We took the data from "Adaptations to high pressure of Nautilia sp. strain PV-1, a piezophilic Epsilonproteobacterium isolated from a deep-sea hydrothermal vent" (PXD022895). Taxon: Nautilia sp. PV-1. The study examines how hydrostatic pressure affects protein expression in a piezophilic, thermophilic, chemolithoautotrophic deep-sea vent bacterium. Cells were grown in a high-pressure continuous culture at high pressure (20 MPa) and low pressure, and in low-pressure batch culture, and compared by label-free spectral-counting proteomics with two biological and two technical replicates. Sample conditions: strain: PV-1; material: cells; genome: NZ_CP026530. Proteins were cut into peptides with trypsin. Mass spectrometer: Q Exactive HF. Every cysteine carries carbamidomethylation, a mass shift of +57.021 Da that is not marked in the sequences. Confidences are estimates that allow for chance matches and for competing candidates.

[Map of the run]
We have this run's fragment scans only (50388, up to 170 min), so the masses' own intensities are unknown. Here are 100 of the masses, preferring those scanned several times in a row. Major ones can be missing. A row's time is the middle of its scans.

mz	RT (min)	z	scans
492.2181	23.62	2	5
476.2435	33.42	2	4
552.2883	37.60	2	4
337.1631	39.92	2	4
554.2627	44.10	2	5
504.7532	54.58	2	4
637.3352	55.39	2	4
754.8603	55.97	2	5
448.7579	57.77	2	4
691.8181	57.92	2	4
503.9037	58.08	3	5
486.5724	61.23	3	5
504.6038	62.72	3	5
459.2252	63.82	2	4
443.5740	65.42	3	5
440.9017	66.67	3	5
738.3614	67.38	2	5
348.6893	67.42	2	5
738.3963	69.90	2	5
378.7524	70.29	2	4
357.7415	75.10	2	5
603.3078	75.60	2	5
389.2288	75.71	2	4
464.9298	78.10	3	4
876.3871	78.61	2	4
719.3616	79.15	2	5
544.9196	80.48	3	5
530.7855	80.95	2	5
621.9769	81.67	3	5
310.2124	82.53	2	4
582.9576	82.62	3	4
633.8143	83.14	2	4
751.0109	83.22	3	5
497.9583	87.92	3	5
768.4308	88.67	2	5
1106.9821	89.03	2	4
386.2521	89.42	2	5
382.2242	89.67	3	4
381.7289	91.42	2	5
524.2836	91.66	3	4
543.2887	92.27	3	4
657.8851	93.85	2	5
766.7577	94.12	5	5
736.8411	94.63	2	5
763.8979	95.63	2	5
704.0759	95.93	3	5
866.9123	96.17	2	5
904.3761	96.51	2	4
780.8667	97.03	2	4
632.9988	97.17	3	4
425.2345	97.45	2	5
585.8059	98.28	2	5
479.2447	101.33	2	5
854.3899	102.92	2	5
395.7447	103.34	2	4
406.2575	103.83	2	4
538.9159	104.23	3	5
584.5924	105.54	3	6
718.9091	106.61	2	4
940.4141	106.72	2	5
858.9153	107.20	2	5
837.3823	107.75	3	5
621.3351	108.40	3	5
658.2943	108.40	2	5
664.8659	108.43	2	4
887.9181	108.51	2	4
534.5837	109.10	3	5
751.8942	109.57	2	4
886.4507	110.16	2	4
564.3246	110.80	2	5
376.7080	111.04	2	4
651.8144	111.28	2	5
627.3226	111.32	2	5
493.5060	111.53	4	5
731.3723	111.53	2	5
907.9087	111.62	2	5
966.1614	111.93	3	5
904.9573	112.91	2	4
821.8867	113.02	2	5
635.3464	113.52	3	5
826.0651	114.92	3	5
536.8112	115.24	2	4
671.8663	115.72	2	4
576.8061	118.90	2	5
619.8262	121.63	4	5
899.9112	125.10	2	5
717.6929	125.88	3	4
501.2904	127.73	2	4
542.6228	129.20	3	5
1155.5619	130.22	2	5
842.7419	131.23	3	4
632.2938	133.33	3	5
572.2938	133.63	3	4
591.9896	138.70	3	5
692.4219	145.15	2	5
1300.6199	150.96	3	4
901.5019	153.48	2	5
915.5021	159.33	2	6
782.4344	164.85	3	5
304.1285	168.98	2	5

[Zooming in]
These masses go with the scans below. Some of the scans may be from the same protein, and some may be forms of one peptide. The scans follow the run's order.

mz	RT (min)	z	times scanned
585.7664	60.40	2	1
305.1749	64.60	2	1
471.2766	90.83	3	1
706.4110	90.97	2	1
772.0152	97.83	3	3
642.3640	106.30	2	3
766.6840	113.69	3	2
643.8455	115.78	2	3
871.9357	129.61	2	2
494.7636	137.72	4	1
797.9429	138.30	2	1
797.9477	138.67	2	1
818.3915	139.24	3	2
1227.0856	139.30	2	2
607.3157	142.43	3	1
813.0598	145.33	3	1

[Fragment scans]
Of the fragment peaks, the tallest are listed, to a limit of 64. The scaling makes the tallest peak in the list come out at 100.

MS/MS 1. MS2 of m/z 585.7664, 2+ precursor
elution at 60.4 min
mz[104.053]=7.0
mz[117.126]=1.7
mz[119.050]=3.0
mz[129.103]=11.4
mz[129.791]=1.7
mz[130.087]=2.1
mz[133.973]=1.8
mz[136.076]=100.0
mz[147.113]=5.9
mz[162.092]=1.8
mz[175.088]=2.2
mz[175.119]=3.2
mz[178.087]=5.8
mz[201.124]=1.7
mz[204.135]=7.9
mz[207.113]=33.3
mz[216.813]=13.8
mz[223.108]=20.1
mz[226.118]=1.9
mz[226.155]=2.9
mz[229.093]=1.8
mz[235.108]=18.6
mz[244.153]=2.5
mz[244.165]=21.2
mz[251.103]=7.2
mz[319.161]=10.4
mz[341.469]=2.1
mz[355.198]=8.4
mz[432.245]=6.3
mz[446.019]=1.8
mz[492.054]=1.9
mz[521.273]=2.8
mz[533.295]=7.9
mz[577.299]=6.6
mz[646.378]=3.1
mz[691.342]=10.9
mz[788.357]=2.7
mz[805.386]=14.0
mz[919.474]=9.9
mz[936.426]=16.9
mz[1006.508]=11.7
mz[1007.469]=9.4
Identified fragments: 147.11 y1 +K; 244.17 y2 +P; 577.30 y5 +GFE; 691.34 y6 +N; 805.39 y7 +N; 936.43 y8 +M; 1007.47 y9 +A; 235.11 b2 +YA; 129.10 y1-18; 130.09 y1-17; 226.16 y2-18; 355.20 y3-18; 788.36 y7-17; 207.11 a2; 229.09 internal-NN; 104.05 immonium M; 136.08 immonium Y
Assignment: YAMNNGFEPK 99%

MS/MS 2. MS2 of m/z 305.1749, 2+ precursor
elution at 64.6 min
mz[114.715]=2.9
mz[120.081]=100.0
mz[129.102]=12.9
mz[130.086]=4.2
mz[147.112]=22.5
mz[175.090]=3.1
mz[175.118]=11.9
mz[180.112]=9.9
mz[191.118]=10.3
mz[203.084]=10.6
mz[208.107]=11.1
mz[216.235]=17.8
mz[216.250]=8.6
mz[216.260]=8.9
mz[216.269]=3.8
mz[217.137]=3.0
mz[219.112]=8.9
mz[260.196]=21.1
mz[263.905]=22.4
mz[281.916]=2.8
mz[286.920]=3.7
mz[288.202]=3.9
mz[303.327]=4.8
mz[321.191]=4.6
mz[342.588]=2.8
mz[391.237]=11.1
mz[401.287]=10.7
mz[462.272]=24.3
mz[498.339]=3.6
Identified fragments: none
Assignment: unknown

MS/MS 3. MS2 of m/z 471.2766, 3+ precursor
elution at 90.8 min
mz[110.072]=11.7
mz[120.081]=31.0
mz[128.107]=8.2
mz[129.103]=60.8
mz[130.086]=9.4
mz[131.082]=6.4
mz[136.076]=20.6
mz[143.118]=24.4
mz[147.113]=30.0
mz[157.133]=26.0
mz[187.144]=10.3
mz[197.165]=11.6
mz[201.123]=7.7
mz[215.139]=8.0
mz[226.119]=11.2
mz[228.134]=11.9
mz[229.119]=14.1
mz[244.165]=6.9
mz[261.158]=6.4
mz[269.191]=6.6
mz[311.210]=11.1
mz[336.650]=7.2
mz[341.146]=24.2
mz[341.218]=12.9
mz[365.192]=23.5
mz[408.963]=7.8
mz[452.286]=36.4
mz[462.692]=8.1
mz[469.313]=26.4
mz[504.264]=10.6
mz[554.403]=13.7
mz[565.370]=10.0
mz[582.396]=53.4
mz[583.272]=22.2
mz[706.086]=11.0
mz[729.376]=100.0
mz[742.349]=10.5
Identified fragments: 147.11 y1 +K; 504.26 y4 +DLE; 729.38 y6 +PQ; 365.19 y6^2+; 469.31 b4; 582.40 b5 +I; 129.10 y1-18; 130.09 y1-17; 452.29 b4-17; 565.37 b5-17; 554.40 a5; 187.14 internal-IT-28; 201.12 internal-DL-28; 215.14 internal-IT; 226.12 internal-PQ; 228.13 internal-IN; 229.12 internal-DL; 341.15 internal-PQD; 341.22 internal-IIN; 583.27 internal-PQDLE
Assignment: KIINITPQDLEK 90%

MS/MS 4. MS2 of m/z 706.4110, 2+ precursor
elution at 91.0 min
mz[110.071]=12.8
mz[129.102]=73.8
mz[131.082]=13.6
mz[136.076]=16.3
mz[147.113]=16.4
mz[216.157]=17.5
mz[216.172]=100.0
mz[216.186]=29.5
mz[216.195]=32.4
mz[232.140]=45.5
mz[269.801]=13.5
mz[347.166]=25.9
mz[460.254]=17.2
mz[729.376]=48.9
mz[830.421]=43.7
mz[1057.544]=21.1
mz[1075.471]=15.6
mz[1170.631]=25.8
Identified fragments: 147.11 y1 +K; 729.38 y6; 830.42 y7 +T; 1057.54 y9 +NI; 1170.63 y10 +I; 129.10 y1-18
Assignment: KIINITPQDLEK 90%

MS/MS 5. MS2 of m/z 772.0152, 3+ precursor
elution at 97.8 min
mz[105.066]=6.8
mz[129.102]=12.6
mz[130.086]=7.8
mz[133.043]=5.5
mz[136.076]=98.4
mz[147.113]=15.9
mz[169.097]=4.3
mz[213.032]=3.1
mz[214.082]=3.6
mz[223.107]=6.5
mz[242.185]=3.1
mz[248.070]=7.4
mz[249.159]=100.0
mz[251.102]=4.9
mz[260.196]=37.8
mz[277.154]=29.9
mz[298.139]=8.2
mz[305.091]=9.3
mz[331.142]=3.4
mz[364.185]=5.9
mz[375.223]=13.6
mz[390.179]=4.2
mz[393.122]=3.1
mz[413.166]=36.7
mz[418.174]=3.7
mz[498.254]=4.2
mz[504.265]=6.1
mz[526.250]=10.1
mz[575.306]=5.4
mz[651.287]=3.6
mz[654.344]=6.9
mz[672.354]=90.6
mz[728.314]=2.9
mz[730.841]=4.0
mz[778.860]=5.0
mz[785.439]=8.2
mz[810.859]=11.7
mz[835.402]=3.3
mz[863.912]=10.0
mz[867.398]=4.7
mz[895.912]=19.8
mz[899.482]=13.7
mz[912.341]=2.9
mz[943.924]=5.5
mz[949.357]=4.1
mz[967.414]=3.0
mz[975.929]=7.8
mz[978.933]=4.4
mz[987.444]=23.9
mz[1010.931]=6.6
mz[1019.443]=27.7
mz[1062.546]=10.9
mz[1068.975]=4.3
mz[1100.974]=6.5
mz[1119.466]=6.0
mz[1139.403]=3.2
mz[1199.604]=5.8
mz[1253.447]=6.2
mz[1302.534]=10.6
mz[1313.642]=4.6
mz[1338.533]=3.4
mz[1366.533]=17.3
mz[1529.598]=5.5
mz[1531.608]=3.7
Identified fragments: 147.11 y1 +K; 260.20 y2 +L; 375.22 y3 +D; 504.27 y4 +E; 575.31 y5 +A; 672.35 y6 +P; 785.44 y7 +I; 899.48 y8 +N; 1062.55 y9 +Y; 1199.60 y10 +H; 1313.64 y11 +N; 730.84 y12^2+ +M[Oxidation]; 810.86 y13^2+ +C; 867.40 y14^2+ +L; 895.91 y15^2+ +G; 975.93 y16^2+ +C; 1019.44 y17^2+ +S; 1100.97 y18^2+ +Y; 277.15 b2 +IY; 364.19 b3 +S; 1529.60 b12; 129.10 y1-18; 130.09 y1-17; 242.19 y2-18; 654.34 y6-18; 778.86 y13-64^2+; 835.40 y14-64^2+; 863.91 y15-64^2+; 943.92 y16-64^2+; 967.41 y16-17^2+; 987.44 y17-64^2+; 1010.93 y17-17^2+; 1068.98 y18-64^2+; 249.16 a2; 169.10 internal-PA; 223.11 internal-YS-28; 248.07 internal-SC; 251.10 internal-YS; 298.14 internal-PAE; 305.09 internal-SCG; 331.14 internal-CGL; 413.17 internal-PAED; 418.17 internal-SCGL; 526.25 internal-PAEDL; 133.04 immonium C(cam); 136.08 immonium Y
Assignment: IYSCGLCM[Oxidation]NHYNIPAEDLK 99%

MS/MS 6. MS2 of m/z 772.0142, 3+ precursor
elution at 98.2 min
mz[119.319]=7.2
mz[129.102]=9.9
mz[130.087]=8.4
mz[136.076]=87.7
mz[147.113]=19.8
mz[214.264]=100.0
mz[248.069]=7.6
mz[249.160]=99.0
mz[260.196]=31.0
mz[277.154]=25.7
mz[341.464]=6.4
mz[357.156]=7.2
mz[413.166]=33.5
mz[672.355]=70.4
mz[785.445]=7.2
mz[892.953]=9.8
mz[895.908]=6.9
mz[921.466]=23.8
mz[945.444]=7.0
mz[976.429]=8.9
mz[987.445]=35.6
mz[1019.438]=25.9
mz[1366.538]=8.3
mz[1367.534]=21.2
Same precursor as scan 5 and at about the same time. The peaks in common include scan 5's b2, y1, y2, y6, y7, y15^2+ and y17^2+.
Identified fragments: 147.11 y1 +K; 260.20 y2 +L; 672.36 y6; 785.45 y7 +I; 895.91 y15^2+; 1019.44 y17^2+ +SC; 277.15 b2 +IY; 129.10 y1-18; 130.09 y1-17; 987.45 y17-64^2+; 249.16 a2; 248.07 internal-SC; 413.17 internal-PAED; 136.08 immonium Y
Assignment: IYSCGLCM[Oxidation]NHYNIPAEDLK 90%

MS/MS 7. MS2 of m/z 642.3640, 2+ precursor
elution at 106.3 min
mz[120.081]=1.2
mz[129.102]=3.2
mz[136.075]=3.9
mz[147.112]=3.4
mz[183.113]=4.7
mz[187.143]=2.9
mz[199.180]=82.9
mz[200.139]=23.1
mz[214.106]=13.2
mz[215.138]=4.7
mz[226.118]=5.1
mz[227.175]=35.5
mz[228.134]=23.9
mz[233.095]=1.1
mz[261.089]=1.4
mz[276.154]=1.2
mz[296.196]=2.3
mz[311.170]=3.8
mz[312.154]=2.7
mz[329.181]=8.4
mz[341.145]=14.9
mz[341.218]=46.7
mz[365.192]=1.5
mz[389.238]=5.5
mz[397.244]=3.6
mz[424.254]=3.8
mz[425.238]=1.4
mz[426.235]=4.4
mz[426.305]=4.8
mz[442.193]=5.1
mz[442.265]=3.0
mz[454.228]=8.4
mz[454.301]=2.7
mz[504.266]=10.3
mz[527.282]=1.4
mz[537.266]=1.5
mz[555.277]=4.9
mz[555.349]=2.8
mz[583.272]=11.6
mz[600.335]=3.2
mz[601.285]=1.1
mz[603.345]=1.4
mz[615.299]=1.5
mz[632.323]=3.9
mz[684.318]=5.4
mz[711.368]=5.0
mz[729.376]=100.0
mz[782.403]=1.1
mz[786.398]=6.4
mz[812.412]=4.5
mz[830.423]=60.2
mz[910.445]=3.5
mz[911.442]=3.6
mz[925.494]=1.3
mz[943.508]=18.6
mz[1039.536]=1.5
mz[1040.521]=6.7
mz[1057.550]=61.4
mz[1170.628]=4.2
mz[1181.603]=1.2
Compared with scan 4, this peptide measures about 128.09 Da lighter. Recurring here: that scan's y1, y6, y7, y9 and y10.
Identified fragments: 147.11 y1 +K; 276.15 y2 +E; 389.24 y3 +L; 504.27 y4 +D; 632.32 y5 +Q; 729.38 y6 +P; 365.19 y6^2+; 830.42 y7 +T; 943.51 y8 +I; 1057.55 y9 +N; 1170.63 y10 +I; 227.18 b2 +II; 341.22 b3 +N; 454.30 b4 +I; 555.35 b5 +T; 129.10 y1-18; 615.30 y5-17; 711.37 y6-18; 812.41 y7-18; 925.49 y8-18; 1039.54 y9-18; 1040.52 y9-17; 199.18 a2; 426.31 a4; 187.14 internal-IT-28; 200.14 internal-IN-28; 215.14 internal-IT; 226.12 internal-PQ; 228.13 internal-IN; 311.17 internal-NIT-18; 329.18 internal-NIT; 341.15 internal-PQD; 426.24 internal-NITP; 442.19 internal-TPQD; 442.27 internal-INIT; 454.23 internal-PQDL; 583.27 internal-PQDLE
Assignment: IINITPQDLEK 99%

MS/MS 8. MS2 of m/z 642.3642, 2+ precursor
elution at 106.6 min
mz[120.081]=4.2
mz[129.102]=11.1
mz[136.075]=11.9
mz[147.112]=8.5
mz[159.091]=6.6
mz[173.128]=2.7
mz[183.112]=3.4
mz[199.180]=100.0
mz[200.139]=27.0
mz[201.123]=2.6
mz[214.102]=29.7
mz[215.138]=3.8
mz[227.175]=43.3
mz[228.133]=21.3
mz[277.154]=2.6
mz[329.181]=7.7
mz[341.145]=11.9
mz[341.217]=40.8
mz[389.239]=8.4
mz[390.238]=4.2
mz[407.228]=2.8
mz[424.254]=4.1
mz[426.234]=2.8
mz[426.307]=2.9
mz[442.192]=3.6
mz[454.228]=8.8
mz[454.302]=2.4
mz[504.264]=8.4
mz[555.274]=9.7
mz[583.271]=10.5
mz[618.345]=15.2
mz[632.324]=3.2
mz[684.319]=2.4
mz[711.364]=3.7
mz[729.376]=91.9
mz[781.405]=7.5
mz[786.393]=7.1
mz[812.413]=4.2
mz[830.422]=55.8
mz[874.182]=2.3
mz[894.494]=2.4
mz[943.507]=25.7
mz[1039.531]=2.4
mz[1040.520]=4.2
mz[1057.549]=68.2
The same precursor as scan 7 and at about the same time. The peaks in common include scan 7's y1, y3, y4, y5, y6, y7, y8 and y9.
Identified fragments: 147.11 y1 +K; 389.24 y3 +LE; 504.26 y4 +D; 632.32 y5 +Q; 729.38 y6 +P; 830.42 y7 +T; 943.51 y8 +I; 1057.55 y9 +N; 227.18 b2 +II; 341.22 b3 +N; 454.30 b4 +I; 129.10 y1-18; 711.36 y6-18; 812.41 y7-18; 1039.53 y9-18; 1040.52 y9-17; 199.18 a2; 426.31 a4; 200.14 internal-IN-28; 215.14 internal-IT; 228.13 internal-IN; 329.18 internal-NIT; 341.15 internal-PQD; 426.23 internal-NITP; 442.19 internal-TPQD; 454.23 internal-PQDL; 583.27 internal-PQDLE
Assignment: IINITPQDLEK 99%

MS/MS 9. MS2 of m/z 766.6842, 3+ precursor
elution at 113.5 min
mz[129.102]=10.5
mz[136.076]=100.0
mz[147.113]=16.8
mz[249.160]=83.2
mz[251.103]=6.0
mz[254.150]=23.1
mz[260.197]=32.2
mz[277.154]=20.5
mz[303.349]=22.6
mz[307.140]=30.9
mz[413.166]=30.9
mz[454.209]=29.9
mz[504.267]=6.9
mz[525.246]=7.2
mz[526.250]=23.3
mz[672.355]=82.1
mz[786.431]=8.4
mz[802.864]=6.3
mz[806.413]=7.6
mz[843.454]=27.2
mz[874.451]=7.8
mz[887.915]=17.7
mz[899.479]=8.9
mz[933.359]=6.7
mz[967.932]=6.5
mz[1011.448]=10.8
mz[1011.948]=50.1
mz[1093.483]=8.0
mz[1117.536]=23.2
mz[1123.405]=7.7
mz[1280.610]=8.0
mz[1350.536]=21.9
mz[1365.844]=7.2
Compared with scan 6, this peptide measures about 15.99 Da lighter. Shared peaks include scan 6's b2, y1, y2 and y6. Moved by the same mass, divided by the ion's charge: that scan's y15^2+ to 887.92, y17^2+ to 1011.45.
Identified fragments: 147.11 y1 +K; 260.20 y2 +L; 504.27 y4 +ED; 672.36 y6 +PA; 899.48 y8 +NI; 802.86 y13^2+; 887.92 y15^2+ +GL; 967.93 y16^2+ +C; 1011.45 y17^2+ +S; 277.15 b2 +IY; 129.10 y1-18; 249.16 a2; 251.10 internal-YS; 413.17 internal-PAED; 526.25 internal-PAEDL; 136.08 immonium Y
Assignment: IYSCGLCMNHYNIPAEDLK 99%

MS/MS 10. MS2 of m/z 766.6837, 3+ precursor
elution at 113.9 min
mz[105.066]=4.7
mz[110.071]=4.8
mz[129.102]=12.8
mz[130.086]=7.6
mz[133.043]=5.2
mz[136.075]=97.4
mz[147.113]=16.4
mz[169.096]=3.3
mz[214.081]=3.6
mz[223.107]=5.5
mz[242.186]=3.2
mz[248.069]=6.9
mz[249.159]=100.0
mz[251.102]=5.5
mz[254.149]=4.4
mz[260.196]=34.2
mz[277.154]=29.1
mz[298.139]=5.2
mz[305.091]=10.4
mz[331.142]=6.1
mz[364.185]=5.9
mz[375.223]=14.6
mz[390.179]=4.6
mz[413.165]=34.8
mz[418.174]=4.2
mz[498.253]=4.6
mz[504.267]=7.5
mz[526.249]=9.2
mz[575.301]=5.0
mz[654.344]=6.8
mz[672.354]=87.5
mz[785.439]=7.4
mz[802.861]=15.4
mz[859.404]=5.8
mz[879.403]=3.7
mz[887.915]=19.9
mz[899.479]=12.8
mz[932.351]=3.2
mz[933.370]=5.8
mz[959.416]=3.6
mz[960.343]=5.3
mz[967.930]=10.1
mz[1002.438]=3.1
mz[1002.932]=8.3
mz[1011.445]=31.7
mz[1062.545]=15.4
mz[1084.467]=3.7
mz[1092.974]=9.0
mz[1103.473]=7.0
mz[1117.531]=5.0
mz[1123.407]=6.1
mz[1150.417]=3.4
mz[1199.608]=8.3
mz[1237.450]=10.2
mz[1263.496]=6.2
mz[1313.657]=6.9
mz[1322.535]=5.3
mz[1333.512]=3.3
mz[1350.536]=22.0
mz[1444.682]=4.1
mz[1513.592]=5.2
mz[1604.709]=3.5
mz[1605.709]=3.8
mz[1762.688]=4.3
The same precursor as scan 9 and at about the same time. The peaks in common include scan 9's y2, y4, y6, y8, y13^2+, y15^2+, y16^2+ and y17^2+.
Identified fragments: 147.11 y1 +K; 260.20 y2 +L; 375.22 y3 +D; 504.27 y4 +E; 575.30 y5 +A; 672.35 y6 +P; 785.44 y7 +I; 899.48 y8 +N; 1062.55 y9 +Y; 1199.61 y10 +H; 1444.68 y12 +MN; 1604.71 y13 +C; 802.86 y13^2+; 859.40 y14^2+ +L; 887.92 y15^2+ +G; 967.93 y16^2+ +C; 1011.45 y17^2+ +S; 1092.97 y18^2+ +Y; 277.15 b2 +IY; 364.19 b3 +S; 1513.59 b12; 129.10 y1-18; 130.09 y1-17; 242.19 y2-18; 654.34 y6-18; 879.40 y15-17^2+; 959.42 y16-17^2+; 1002.44 y17-18^2+; 1002.93 y17-17^2+; 1084.47 y18-17^2+; 249.16 a2; 169.10 internal-PA; 223.11 internal-YS-28; 248.07 internal-SC; 251.10 internal-YS; 298.14 internal-PAE; 305.09 internal-SCG; 331.14 internal-CGL; 413.17 internal-PAED; 418.17 internal-SCGL; 526.25 internal-PAEDL; 110.07 immonium H; 133.04 immonium C(cam); 136.08 immonium Y; 1605.71 y13 13C
Assignment: IYSCGLCMNHYNIPAEDLK 99%

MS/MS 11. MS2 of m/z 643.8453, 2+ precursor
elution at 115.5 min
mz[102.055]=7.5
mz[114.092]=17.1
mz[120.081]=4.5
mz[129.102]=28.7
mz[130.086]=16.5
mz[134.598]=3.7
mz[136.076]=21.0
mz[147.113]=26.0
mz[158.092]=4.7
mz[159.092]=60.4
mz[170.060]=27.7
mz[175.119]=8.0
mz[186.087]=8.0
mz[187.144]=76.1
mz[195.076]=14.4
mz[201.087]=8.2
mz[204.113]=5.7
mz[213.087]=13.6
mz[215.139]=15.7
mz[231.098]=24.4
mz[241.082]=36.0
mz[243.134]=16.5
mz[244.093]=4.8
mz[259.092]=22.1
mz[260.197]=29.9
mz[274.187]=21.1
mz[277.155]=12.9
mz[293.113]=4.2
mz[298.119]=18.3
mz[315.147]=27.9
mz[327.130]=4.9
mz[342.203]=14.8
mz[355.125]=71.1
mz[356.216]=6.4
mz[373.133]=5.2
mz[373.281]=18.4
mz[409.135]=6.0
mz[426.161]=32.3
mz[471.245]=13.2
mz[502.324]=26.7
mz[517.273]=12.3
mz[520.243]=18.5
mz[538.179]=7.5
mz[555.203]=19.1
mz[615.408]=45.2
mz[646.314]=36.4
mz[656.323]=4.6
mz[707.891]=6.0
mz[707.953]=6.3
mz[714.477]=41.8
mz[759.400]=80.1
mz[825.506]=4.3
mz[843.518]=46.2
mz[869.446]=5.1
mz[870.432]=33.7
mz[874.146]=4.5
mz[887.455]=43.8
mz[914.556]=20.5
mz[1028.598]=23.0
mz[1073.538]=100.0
Identified fragments: 147.11 y1 +K; 260.20 y2 +L; 373.28 y3 +I; 502.32 y4 +E; 615.41 y5 +I; 714.48 y6 +V; 843.52 y7 +E; 914.56 y8 +A; 1028.60 y9 +N; 259.09 b2 +EE; 373.13 b3 +N; 129.10 y1-18; 130.09 y1-17; 825.51 y7-18; 241.08 b2-18; 355.13 b3-18; 426.16 b4-18; 555.20 b5-18; 102.06 a1; 231.10 a2; 342.20 internal-EVI; 356.22 internal-IEI; 471.25 internal-EVIE
Assignment: EENAEVIEILK 99%

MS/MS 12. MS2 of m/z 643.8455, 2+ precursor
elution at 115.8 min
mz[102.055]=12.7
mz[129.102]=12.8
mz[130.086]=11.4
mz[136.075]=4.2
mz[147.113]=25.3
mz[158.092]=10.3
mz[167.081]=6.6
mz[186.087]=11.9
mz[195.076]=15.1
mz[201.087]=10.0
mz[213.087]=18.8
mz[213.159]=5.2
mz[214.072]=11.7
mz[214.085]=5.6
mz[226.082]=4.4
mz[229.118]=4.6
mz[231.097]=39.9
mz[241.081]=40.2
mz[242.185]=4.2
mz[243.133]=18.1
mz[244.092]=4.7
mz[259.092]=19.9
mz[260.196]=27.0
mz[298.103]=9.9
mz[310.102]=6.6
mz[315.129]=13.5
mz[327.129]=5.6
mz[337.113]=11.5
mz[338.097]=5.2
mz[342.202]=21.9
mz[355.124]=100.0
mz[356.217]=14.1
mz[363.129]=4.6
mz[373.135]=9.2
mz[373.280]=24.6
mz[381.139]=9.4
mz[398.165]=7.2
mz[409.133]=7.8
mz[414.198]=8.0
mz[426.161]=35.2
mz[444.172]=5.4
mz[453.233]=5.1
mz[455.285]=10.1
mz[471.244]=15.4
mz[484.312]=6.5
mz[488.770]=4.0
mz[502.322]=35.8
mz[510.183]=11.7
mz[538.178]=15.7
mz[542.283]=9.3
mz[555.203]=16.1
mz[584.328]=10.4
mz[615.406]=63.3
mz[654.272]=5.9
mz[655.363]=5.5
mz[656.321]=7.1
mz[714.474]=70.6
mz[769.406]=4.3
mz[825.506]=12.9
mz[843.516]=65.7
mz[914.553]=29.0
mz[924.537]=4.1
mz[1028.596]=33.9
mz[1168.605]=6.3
Same precursor as scan 11 and at about the same time. Recurring here: scan 11's y2, y3, y4, y5, y6, y7, y8 and y9.
Identified fragments: 147.11 y1 +K; 260.20 y2 +L; 373.28 y3 +I; 502.32 y4 +E; 615.41 y5 +I; 714.47 y6 +V; 843.52 y7 +E; 914.55 y8 +A; 1028.60 y9 +N; 259.09 b2 +EE; 373.14 b3 +N; 444.17 b4 +A; 129.10 y1-18; 130.09 y1-17; 242.19 y2-18; 484.31 y4-18; 825.51 y7-18; 241.08 b2-18; 355.12 b3-18; 426.16 b4-18; 555.20 b5-18; 654.27 b6-18; 102.06 a1; 231.10 a2; 158.09 internal-NA-28; 186.09 internal-NA; 201.09 internal-AE; 213.16 internal-VI; 226.08 internal-EN-18; 229.12 internal-EV; 243.13 internal-IE; 244.09 internal-EN; 315.13 internal-ENA; 342.20 internal-EVI; 356.22 internal-IEI; 414.20 internal-NAEV; 455.29 internal-VIEI; 471.24 internal-EVIE
Assignment: EENAEVIEILK 99%

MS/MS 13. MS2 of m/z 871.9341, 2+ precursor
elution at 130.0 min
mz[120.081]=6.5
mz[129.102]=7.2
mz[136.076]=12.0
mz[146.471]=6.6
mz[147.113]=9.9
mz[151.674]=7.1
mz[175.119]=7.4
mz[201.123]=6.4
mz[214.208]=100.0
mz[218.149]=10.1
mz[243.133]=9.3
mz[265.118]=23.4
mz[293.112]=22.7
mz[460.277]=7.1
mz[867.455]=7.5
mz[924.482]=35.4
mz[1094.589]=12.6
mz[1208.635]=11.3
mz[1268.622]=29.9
Identified fragments: 147.11 y1 +K; 218.15 y2 +A; 460.28 y4 +IE; 867.46 y7 +PYF; 924.48 y8 +G; 1094.59 y10 +GL; 1208.64 y11 +N; 293.11 b2 +EY; 129.10 y1-18; 201.12 y2-17; 265.12 a2; 243.13 internal-IE; 120.08 immonium F; 136.08 immonium Y
Assignment: EYIENGLGPYFIEAK 99%

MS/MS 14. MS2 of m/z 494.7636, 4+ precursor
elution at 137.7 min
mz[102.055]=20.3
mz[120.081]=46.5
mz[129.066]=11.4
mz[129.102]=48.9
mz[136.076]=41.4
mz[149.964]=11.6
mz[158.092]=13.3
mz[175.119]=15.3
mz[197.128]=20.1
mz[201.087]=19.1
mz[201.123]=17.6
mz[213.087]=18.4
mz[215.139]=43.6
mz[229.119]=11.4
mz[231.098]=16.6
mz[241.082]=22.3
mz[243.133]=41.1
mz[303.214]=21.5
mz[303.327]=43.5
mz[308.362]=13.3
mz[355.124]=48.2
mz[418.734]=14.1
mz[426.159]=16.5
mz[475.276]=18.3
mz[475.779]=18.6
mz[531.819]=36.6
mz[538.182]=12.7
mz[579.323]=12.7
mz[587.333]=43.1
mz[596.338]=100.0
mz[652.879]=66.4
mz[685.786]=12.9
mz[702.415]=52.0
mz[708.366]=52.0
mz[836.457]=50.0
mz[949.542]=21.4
Identified fragments: 175.12 y1 +R; 303.21 y2 +K; 579.32 y4 +FE; 708.37 y5 +E; 836.46 y6 +K; 418.73 y6^2+; 949.54 y7 +L; 475.28 y7^2+; 531.82 y8^2+ +I; 596.34 y9^2+ +E; 652.88 y10^2+ +I; 702.42 y11^2+ +V; 158.09 y1-17; 587.33 y9-18^2+; 241.08 b2-18; 355.12 b3-18; 426.16 b4-18; 102.06 a1; 231.10 a2; 201.09 internal-AE; 201.12 internal-EV-28; 215.14 internal-IE-28; 229.12 internal-EV; 243.13 internal-IE; 120.08 immonium F; 475.78 y7^2+ 13C
Assignment: EENAEVIEILKEFEKR 99%

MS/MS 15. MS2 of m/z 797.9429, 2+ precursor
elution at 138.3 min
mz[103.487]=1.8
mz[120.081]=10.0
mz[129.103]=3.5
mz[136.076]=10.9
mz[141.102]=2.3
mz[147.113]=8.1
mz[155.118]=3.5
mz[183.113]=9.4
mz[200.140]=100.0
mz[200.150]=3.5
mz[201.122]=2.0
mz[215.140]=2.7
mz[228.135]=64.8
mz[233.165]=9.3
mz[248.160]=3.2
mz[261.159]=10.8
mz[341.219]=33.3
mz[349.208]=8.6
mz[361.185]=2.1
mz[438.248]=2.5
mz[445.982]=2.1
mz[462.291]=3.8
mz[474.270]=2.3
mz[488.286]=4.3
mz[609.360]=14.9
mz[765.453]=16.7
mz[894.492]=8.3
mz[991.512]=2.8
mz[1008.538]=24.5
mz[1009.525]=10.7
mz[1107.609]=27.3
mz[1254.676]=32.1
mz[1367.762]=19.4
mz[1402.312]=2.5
Identified fragments: 147.11 y1 +K; 248.16 y2 +T; 349.21 y3 +T; 462.29 y4 +L; 609.36 y5 +F; 765.45 y7 +GV; 894.49 y8 +E; 1008.54 y9 +N; 1107.61 y10 +V; 1254.68 y11 +F; 1367.76 y12 +I; 228.14 b2 +NI; 341.22 b3 +I; 488.29 b4 +F; 129.10 y1-18; 991.51 y9-17; 200.14 a2; 215.14 internal-LT; 233.17 internal-IF-28; 261.16 internal-IF; 361.19 internal-FVN; 474.27 internal-IFVN; 120.08 immonium F
Assignment: NIIFVNEGVFLTTK 99%

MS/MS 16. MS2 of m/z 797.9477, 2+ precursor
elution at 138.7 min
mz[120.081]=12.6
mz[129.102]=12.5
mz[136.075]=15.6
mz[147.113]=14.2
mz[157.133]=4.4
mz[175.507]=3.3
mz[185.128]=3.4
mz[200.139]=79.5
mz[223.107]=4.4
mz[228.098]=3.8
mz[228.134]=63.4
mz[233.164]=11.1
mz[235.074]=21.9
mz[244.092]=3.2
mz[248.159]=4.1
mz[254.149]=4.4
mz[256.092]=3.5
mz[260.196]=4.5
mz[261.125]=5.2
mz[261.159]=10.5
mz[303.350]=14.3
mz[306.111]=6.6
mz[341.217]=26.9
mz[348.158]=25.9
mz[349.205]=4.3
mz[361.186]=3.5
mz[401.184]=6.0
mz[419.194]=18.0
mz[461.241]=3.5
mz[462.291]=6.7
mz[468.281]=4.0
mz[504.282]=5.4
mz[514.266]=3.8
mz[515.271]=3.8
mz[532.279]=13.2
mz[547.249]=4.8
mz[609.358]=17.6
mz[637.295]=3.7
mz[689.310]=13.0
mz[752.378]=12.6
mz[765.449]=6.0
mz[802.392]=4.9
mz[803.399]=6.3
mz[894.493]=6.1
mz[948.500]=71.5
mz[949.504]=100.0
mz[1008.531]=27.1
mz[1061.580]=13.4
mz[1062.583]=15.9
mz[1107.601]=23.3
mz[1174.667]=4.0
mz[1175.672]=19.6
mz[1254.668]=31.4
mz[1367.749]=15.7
The same precursor as scan 15 and at about the same time. Shared peaks include scan 15's y4, y5, y7, y8, y9, y10, y11 and y12.
Identified fragments: 147.11 y1 +K; 248.16 y2 +T; 349.21 y3 +T; 462.29 y4 +L; 609.36 y5 +F; 765.45 y7 +GV; 894.49 y8 +E; 1008.53 y9 +N; 1107.60 y10 +V; 1254.67 y11 +F; 1367.75 y12 +I; 228.13 b2 +NI; 341.22 b3 +I; 129.10 y1-18; 200.14 a2; 233.16 internal-IF-28; 244.09 internal-NE; 261.16 internal-IF; 361.19 internal-FVN; 120.08 immonium F
Assignment: NIIFVNEGVFLTTK 99%

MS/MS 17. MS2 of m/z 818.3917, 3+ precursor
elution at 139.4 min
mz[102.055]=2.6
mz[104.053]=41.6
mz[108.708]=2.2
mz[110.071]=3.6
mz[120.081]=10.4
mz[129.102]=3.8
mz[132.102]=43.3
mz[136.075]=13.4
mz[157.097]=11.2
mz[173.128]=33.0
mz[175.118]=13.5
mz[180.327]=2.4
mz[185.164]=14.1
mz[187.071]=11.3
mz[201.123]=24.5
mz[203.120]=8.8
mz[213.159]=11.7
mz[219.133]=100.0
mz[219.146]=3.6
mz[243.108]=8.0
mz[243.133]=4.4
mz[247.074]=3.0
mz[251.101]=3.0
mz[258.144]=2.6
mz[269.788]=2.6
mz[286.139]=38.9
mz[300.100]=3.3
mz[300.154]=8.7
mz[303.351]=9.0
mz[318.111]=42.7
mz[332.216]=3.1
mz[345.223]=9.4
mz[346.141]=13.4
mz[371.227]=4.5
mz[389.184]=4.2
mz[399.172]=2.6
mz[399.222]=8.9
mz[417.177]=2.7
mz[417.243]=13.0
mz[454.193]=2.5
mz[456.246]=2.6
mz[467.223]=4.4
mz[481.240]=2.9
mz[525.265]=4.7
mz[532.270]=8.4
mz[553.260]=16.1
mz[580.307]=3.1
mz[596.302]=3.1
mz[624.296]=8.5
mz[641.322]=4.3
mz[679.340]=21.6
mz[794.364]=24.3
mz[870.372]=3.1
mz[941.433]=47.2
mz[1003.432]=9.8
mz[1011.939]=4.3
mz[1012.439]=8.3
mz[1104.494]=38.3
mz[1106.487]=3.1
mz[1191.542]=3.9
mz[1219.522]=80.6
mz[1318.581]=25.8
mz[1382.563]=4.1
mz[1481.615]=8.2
Identified fragments: 132.10 y1 +L; 219.13 y2 +S; 332.22 y3 +I; 157.10 b2 +VG; 286.14 b3 +E; 399.22 b4 +I; 456.25 b5 +G; 641.32 b7 +NA; 1011.94 b18^2+; 201.12 y2-18; 553.26 b6-17; 624.30 b7-17; 1003.43 b10-17; 129.10 a2; 258.14 a3; 371.23 a4; 243.11 internal-GNA; 300.15 internal-GEI; 467.22 internal-HTEV; 481.24 internal-LHTE; 102.06 immonium E; 104.05 immonium M; 110.07 immonium H; 136.08 immonium Y; 1012.44 b18^2+ 13C
Assignment: VGEIGNAYDTM[Oxidation]DM[Oxidation]LLHTEVISL 90%

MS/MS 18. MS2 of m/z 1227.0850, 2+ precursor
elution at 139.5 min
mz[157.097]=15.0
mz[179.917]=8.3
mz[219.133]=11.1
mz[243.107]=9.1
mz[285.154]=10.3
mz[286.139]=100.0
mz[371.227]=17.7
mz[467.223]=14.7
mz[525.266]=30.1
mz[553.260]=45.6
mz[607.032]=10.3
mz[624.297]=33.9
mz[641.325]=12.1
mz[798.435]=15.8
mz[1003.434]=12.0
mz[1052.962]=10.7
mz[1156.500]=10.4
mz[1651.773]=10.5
The same neutral mass as scan 17, at another charge and at about the same time. Recurring here: scan 17's b2, b3, b7 and y2.
Identified fragments: 219.13 y2 +SL; 798.44 y7; 157.10 b2 +VG; 286.14 b3 +E; 641.33 b7; 553.26 b6-17; 624.30 b7-17; 1003.43 b10-17; 1052.96 b19-17^2+; 243.11 internal-GNA; 285.15 internal-IGN; 467.22 internal-HTEV
Assignment: VGEIGNAYDTM[Oxidation]DM[Oxidation]LLHTEVISL 60%

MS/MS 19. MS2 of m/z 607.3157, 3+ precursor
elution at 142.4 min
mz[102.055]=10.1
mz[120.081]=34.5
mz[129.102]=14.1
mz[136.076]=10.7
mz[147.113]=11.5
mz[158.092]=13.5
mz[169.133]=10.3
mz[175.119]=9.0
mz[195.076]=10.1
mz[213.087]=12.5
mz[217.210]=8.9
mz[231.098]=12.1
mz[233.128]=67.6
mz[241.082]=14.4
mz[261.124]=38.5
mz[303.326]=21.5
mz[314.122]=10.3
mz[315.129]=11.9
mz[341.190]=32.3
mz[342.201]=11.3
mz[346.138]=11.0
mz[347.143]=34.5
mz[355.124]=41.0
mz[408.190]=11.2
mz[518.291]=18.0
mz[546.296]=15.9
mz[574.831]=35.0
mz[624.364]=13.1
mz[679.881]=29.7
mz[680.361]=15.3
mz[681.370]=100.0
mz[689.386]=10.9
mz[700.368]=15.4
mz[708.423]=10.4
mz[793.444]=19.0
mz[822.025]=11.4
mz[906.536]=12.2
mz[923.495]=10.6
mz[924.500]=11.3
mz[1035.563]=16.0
Compared with scan 14, the neutral mass is about 156.10 Da lighter. Moved by the same mass, divided by the ion's charge: scan 14's y2 to 147.11 (y1 here), y6 to 680.36 (y5 here), y7 to 793.44 (y6 here), y9^2+ to 518.29 (y8^2+ here), y10^2+ to 574.83 (y9^2+ here).
Identified fragments: 147.11 y1 +K; 680.36 y5; 793.44 y6 +L; 906.54 y7 +I; 1035.56 y8 +E; 518.29 y8^2+; 574.83 y9^2+ +I; 624.36 y10^2+ +V; 129.10 y1-18; 679.88 y11-18^2+; 241.08 b2-18; 355.12 b3-18; 102.06 a1; 231.10 a2; 315.13 internal-ENA; 342.20 internal-EVI; 120.08 immonium F
Assignment: EENAEVIEILKEFEK 99%
Apparently also in the isolation window: M[Oxidation]ILATPGPVEIPYFVR, 3+, precursor 607.00. Ions: 175.12 y1; 546.30 b5; 681.37 y5; 700.37 b7; 923.50 y7

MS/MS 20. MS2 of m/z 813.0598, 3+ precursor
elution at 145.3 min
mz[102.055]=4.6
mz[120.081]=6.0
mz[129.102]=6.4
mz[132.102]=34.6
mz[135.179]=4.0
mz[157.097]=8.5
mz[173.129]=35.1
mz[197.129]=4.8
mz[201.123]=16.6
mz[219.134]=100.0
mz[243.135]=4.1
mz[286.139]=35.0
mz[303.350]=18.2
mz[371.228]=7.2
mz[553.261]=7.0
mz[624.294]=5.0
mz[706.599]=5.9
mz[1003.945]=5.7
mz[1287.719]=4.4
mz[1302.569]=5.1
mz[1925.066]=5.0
Identified fragments: 132.10 y1 +L; 219.13 y2 +S; 157.10 b2 +VG; 286.14 b3 +E; 1003.95 b18^2+; 201.12 y2-18; 553.26 b6-17; 624.29 b7-17; 129.10 a2; 243.14 internal-EI; 102.06 immonium E
Assignment: VGEIGNAYDTMDM[Oxidation]LLHTEVISL 35%; VGEIGNAYDTM[Oxidation]DMLLHTEVISL 25%
These differ only in where the modification sits.

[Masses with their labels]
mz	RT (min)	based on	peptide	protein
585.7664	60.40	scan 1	YAMNNGFEPK	UPF0033 domain-containing protein (B9L5P7)
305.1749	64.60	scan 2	not assigned	-
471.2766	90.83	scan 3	KIINITPQDLEK	cvpA
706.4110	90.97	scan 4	KIINITPQDLEK	cvpA
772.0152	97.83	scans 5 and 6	IYSCGLCM[Oxidation]NHYNIPAEDLK	UPF0033 domain-containing protein (B9L5P7)
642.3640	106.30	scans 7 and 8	IINITPQDLEK	cvpA
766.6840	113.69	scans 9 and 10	IYSCGLCMNHYNIPAEDLK	UPF0033 domain-containing protein (B9L5P7)
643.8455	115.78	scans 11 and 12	EENAEVIEILK	UPF0033 domain-containing protein (B9L5P7)
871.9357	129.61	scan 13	EYIENGLGPYFIEAK	Pyruvate dehydrogenase E1 component, alpha subunit (B9L967)
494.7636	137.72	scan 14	EENAEVIEILKEFEKR	UPF0033 domain-containing protein (B9L5P7)
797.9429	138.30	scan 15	NIIFVNEGVFLTTK	UPF0033 domain-containing protein (B9L5P7)
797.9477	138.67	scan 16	NIIFVNEGVFLTTK	UPF0033 domain-containing protein (B9L5P7)
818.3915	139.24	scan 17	VGEIGNAYDTM[Oxidation]DM[Oxidation]LLHTEVISL	UPF0033 domain-containing protein (B9L5P7)
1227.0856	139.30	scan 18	VGEIGNAYDTM[Oxidation]DM[Oxidation]LLHTEVISL (uncertain)	UPF0033 domain-containing protein (B9L5P7), if the peptide is right
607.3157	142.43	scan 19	EENAEVIEILKEFEK	UPF0033 domain-containing protein (B9L5P7)
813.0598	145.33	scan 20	VGEIGNAYDTMDM[Oxidation]LLHTEVISL (only a guess)	UPF0033 domain-containing protein (B9L5P7), if the peptide is right

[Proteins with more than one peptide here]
- Scans 1, 5, 6, 9, 10, 11, 12, 14, 15, 16, 17 and 19: 7 peptides of UPF0033 domain-containing protein (NAMH_1292, B9L5P7, Nautilia profundicola). These scans cover residues 47-56, 125-154 and 158-198 of its 198 residues. Scans 18 and 20 may belong here too.
- Scans 3, 4, 7 and 8: 2 peptides of CvpA family protein (cvpA, B9L9J1, Nautilia profundicola). These scans cover residues 153-164 of its 183 residues.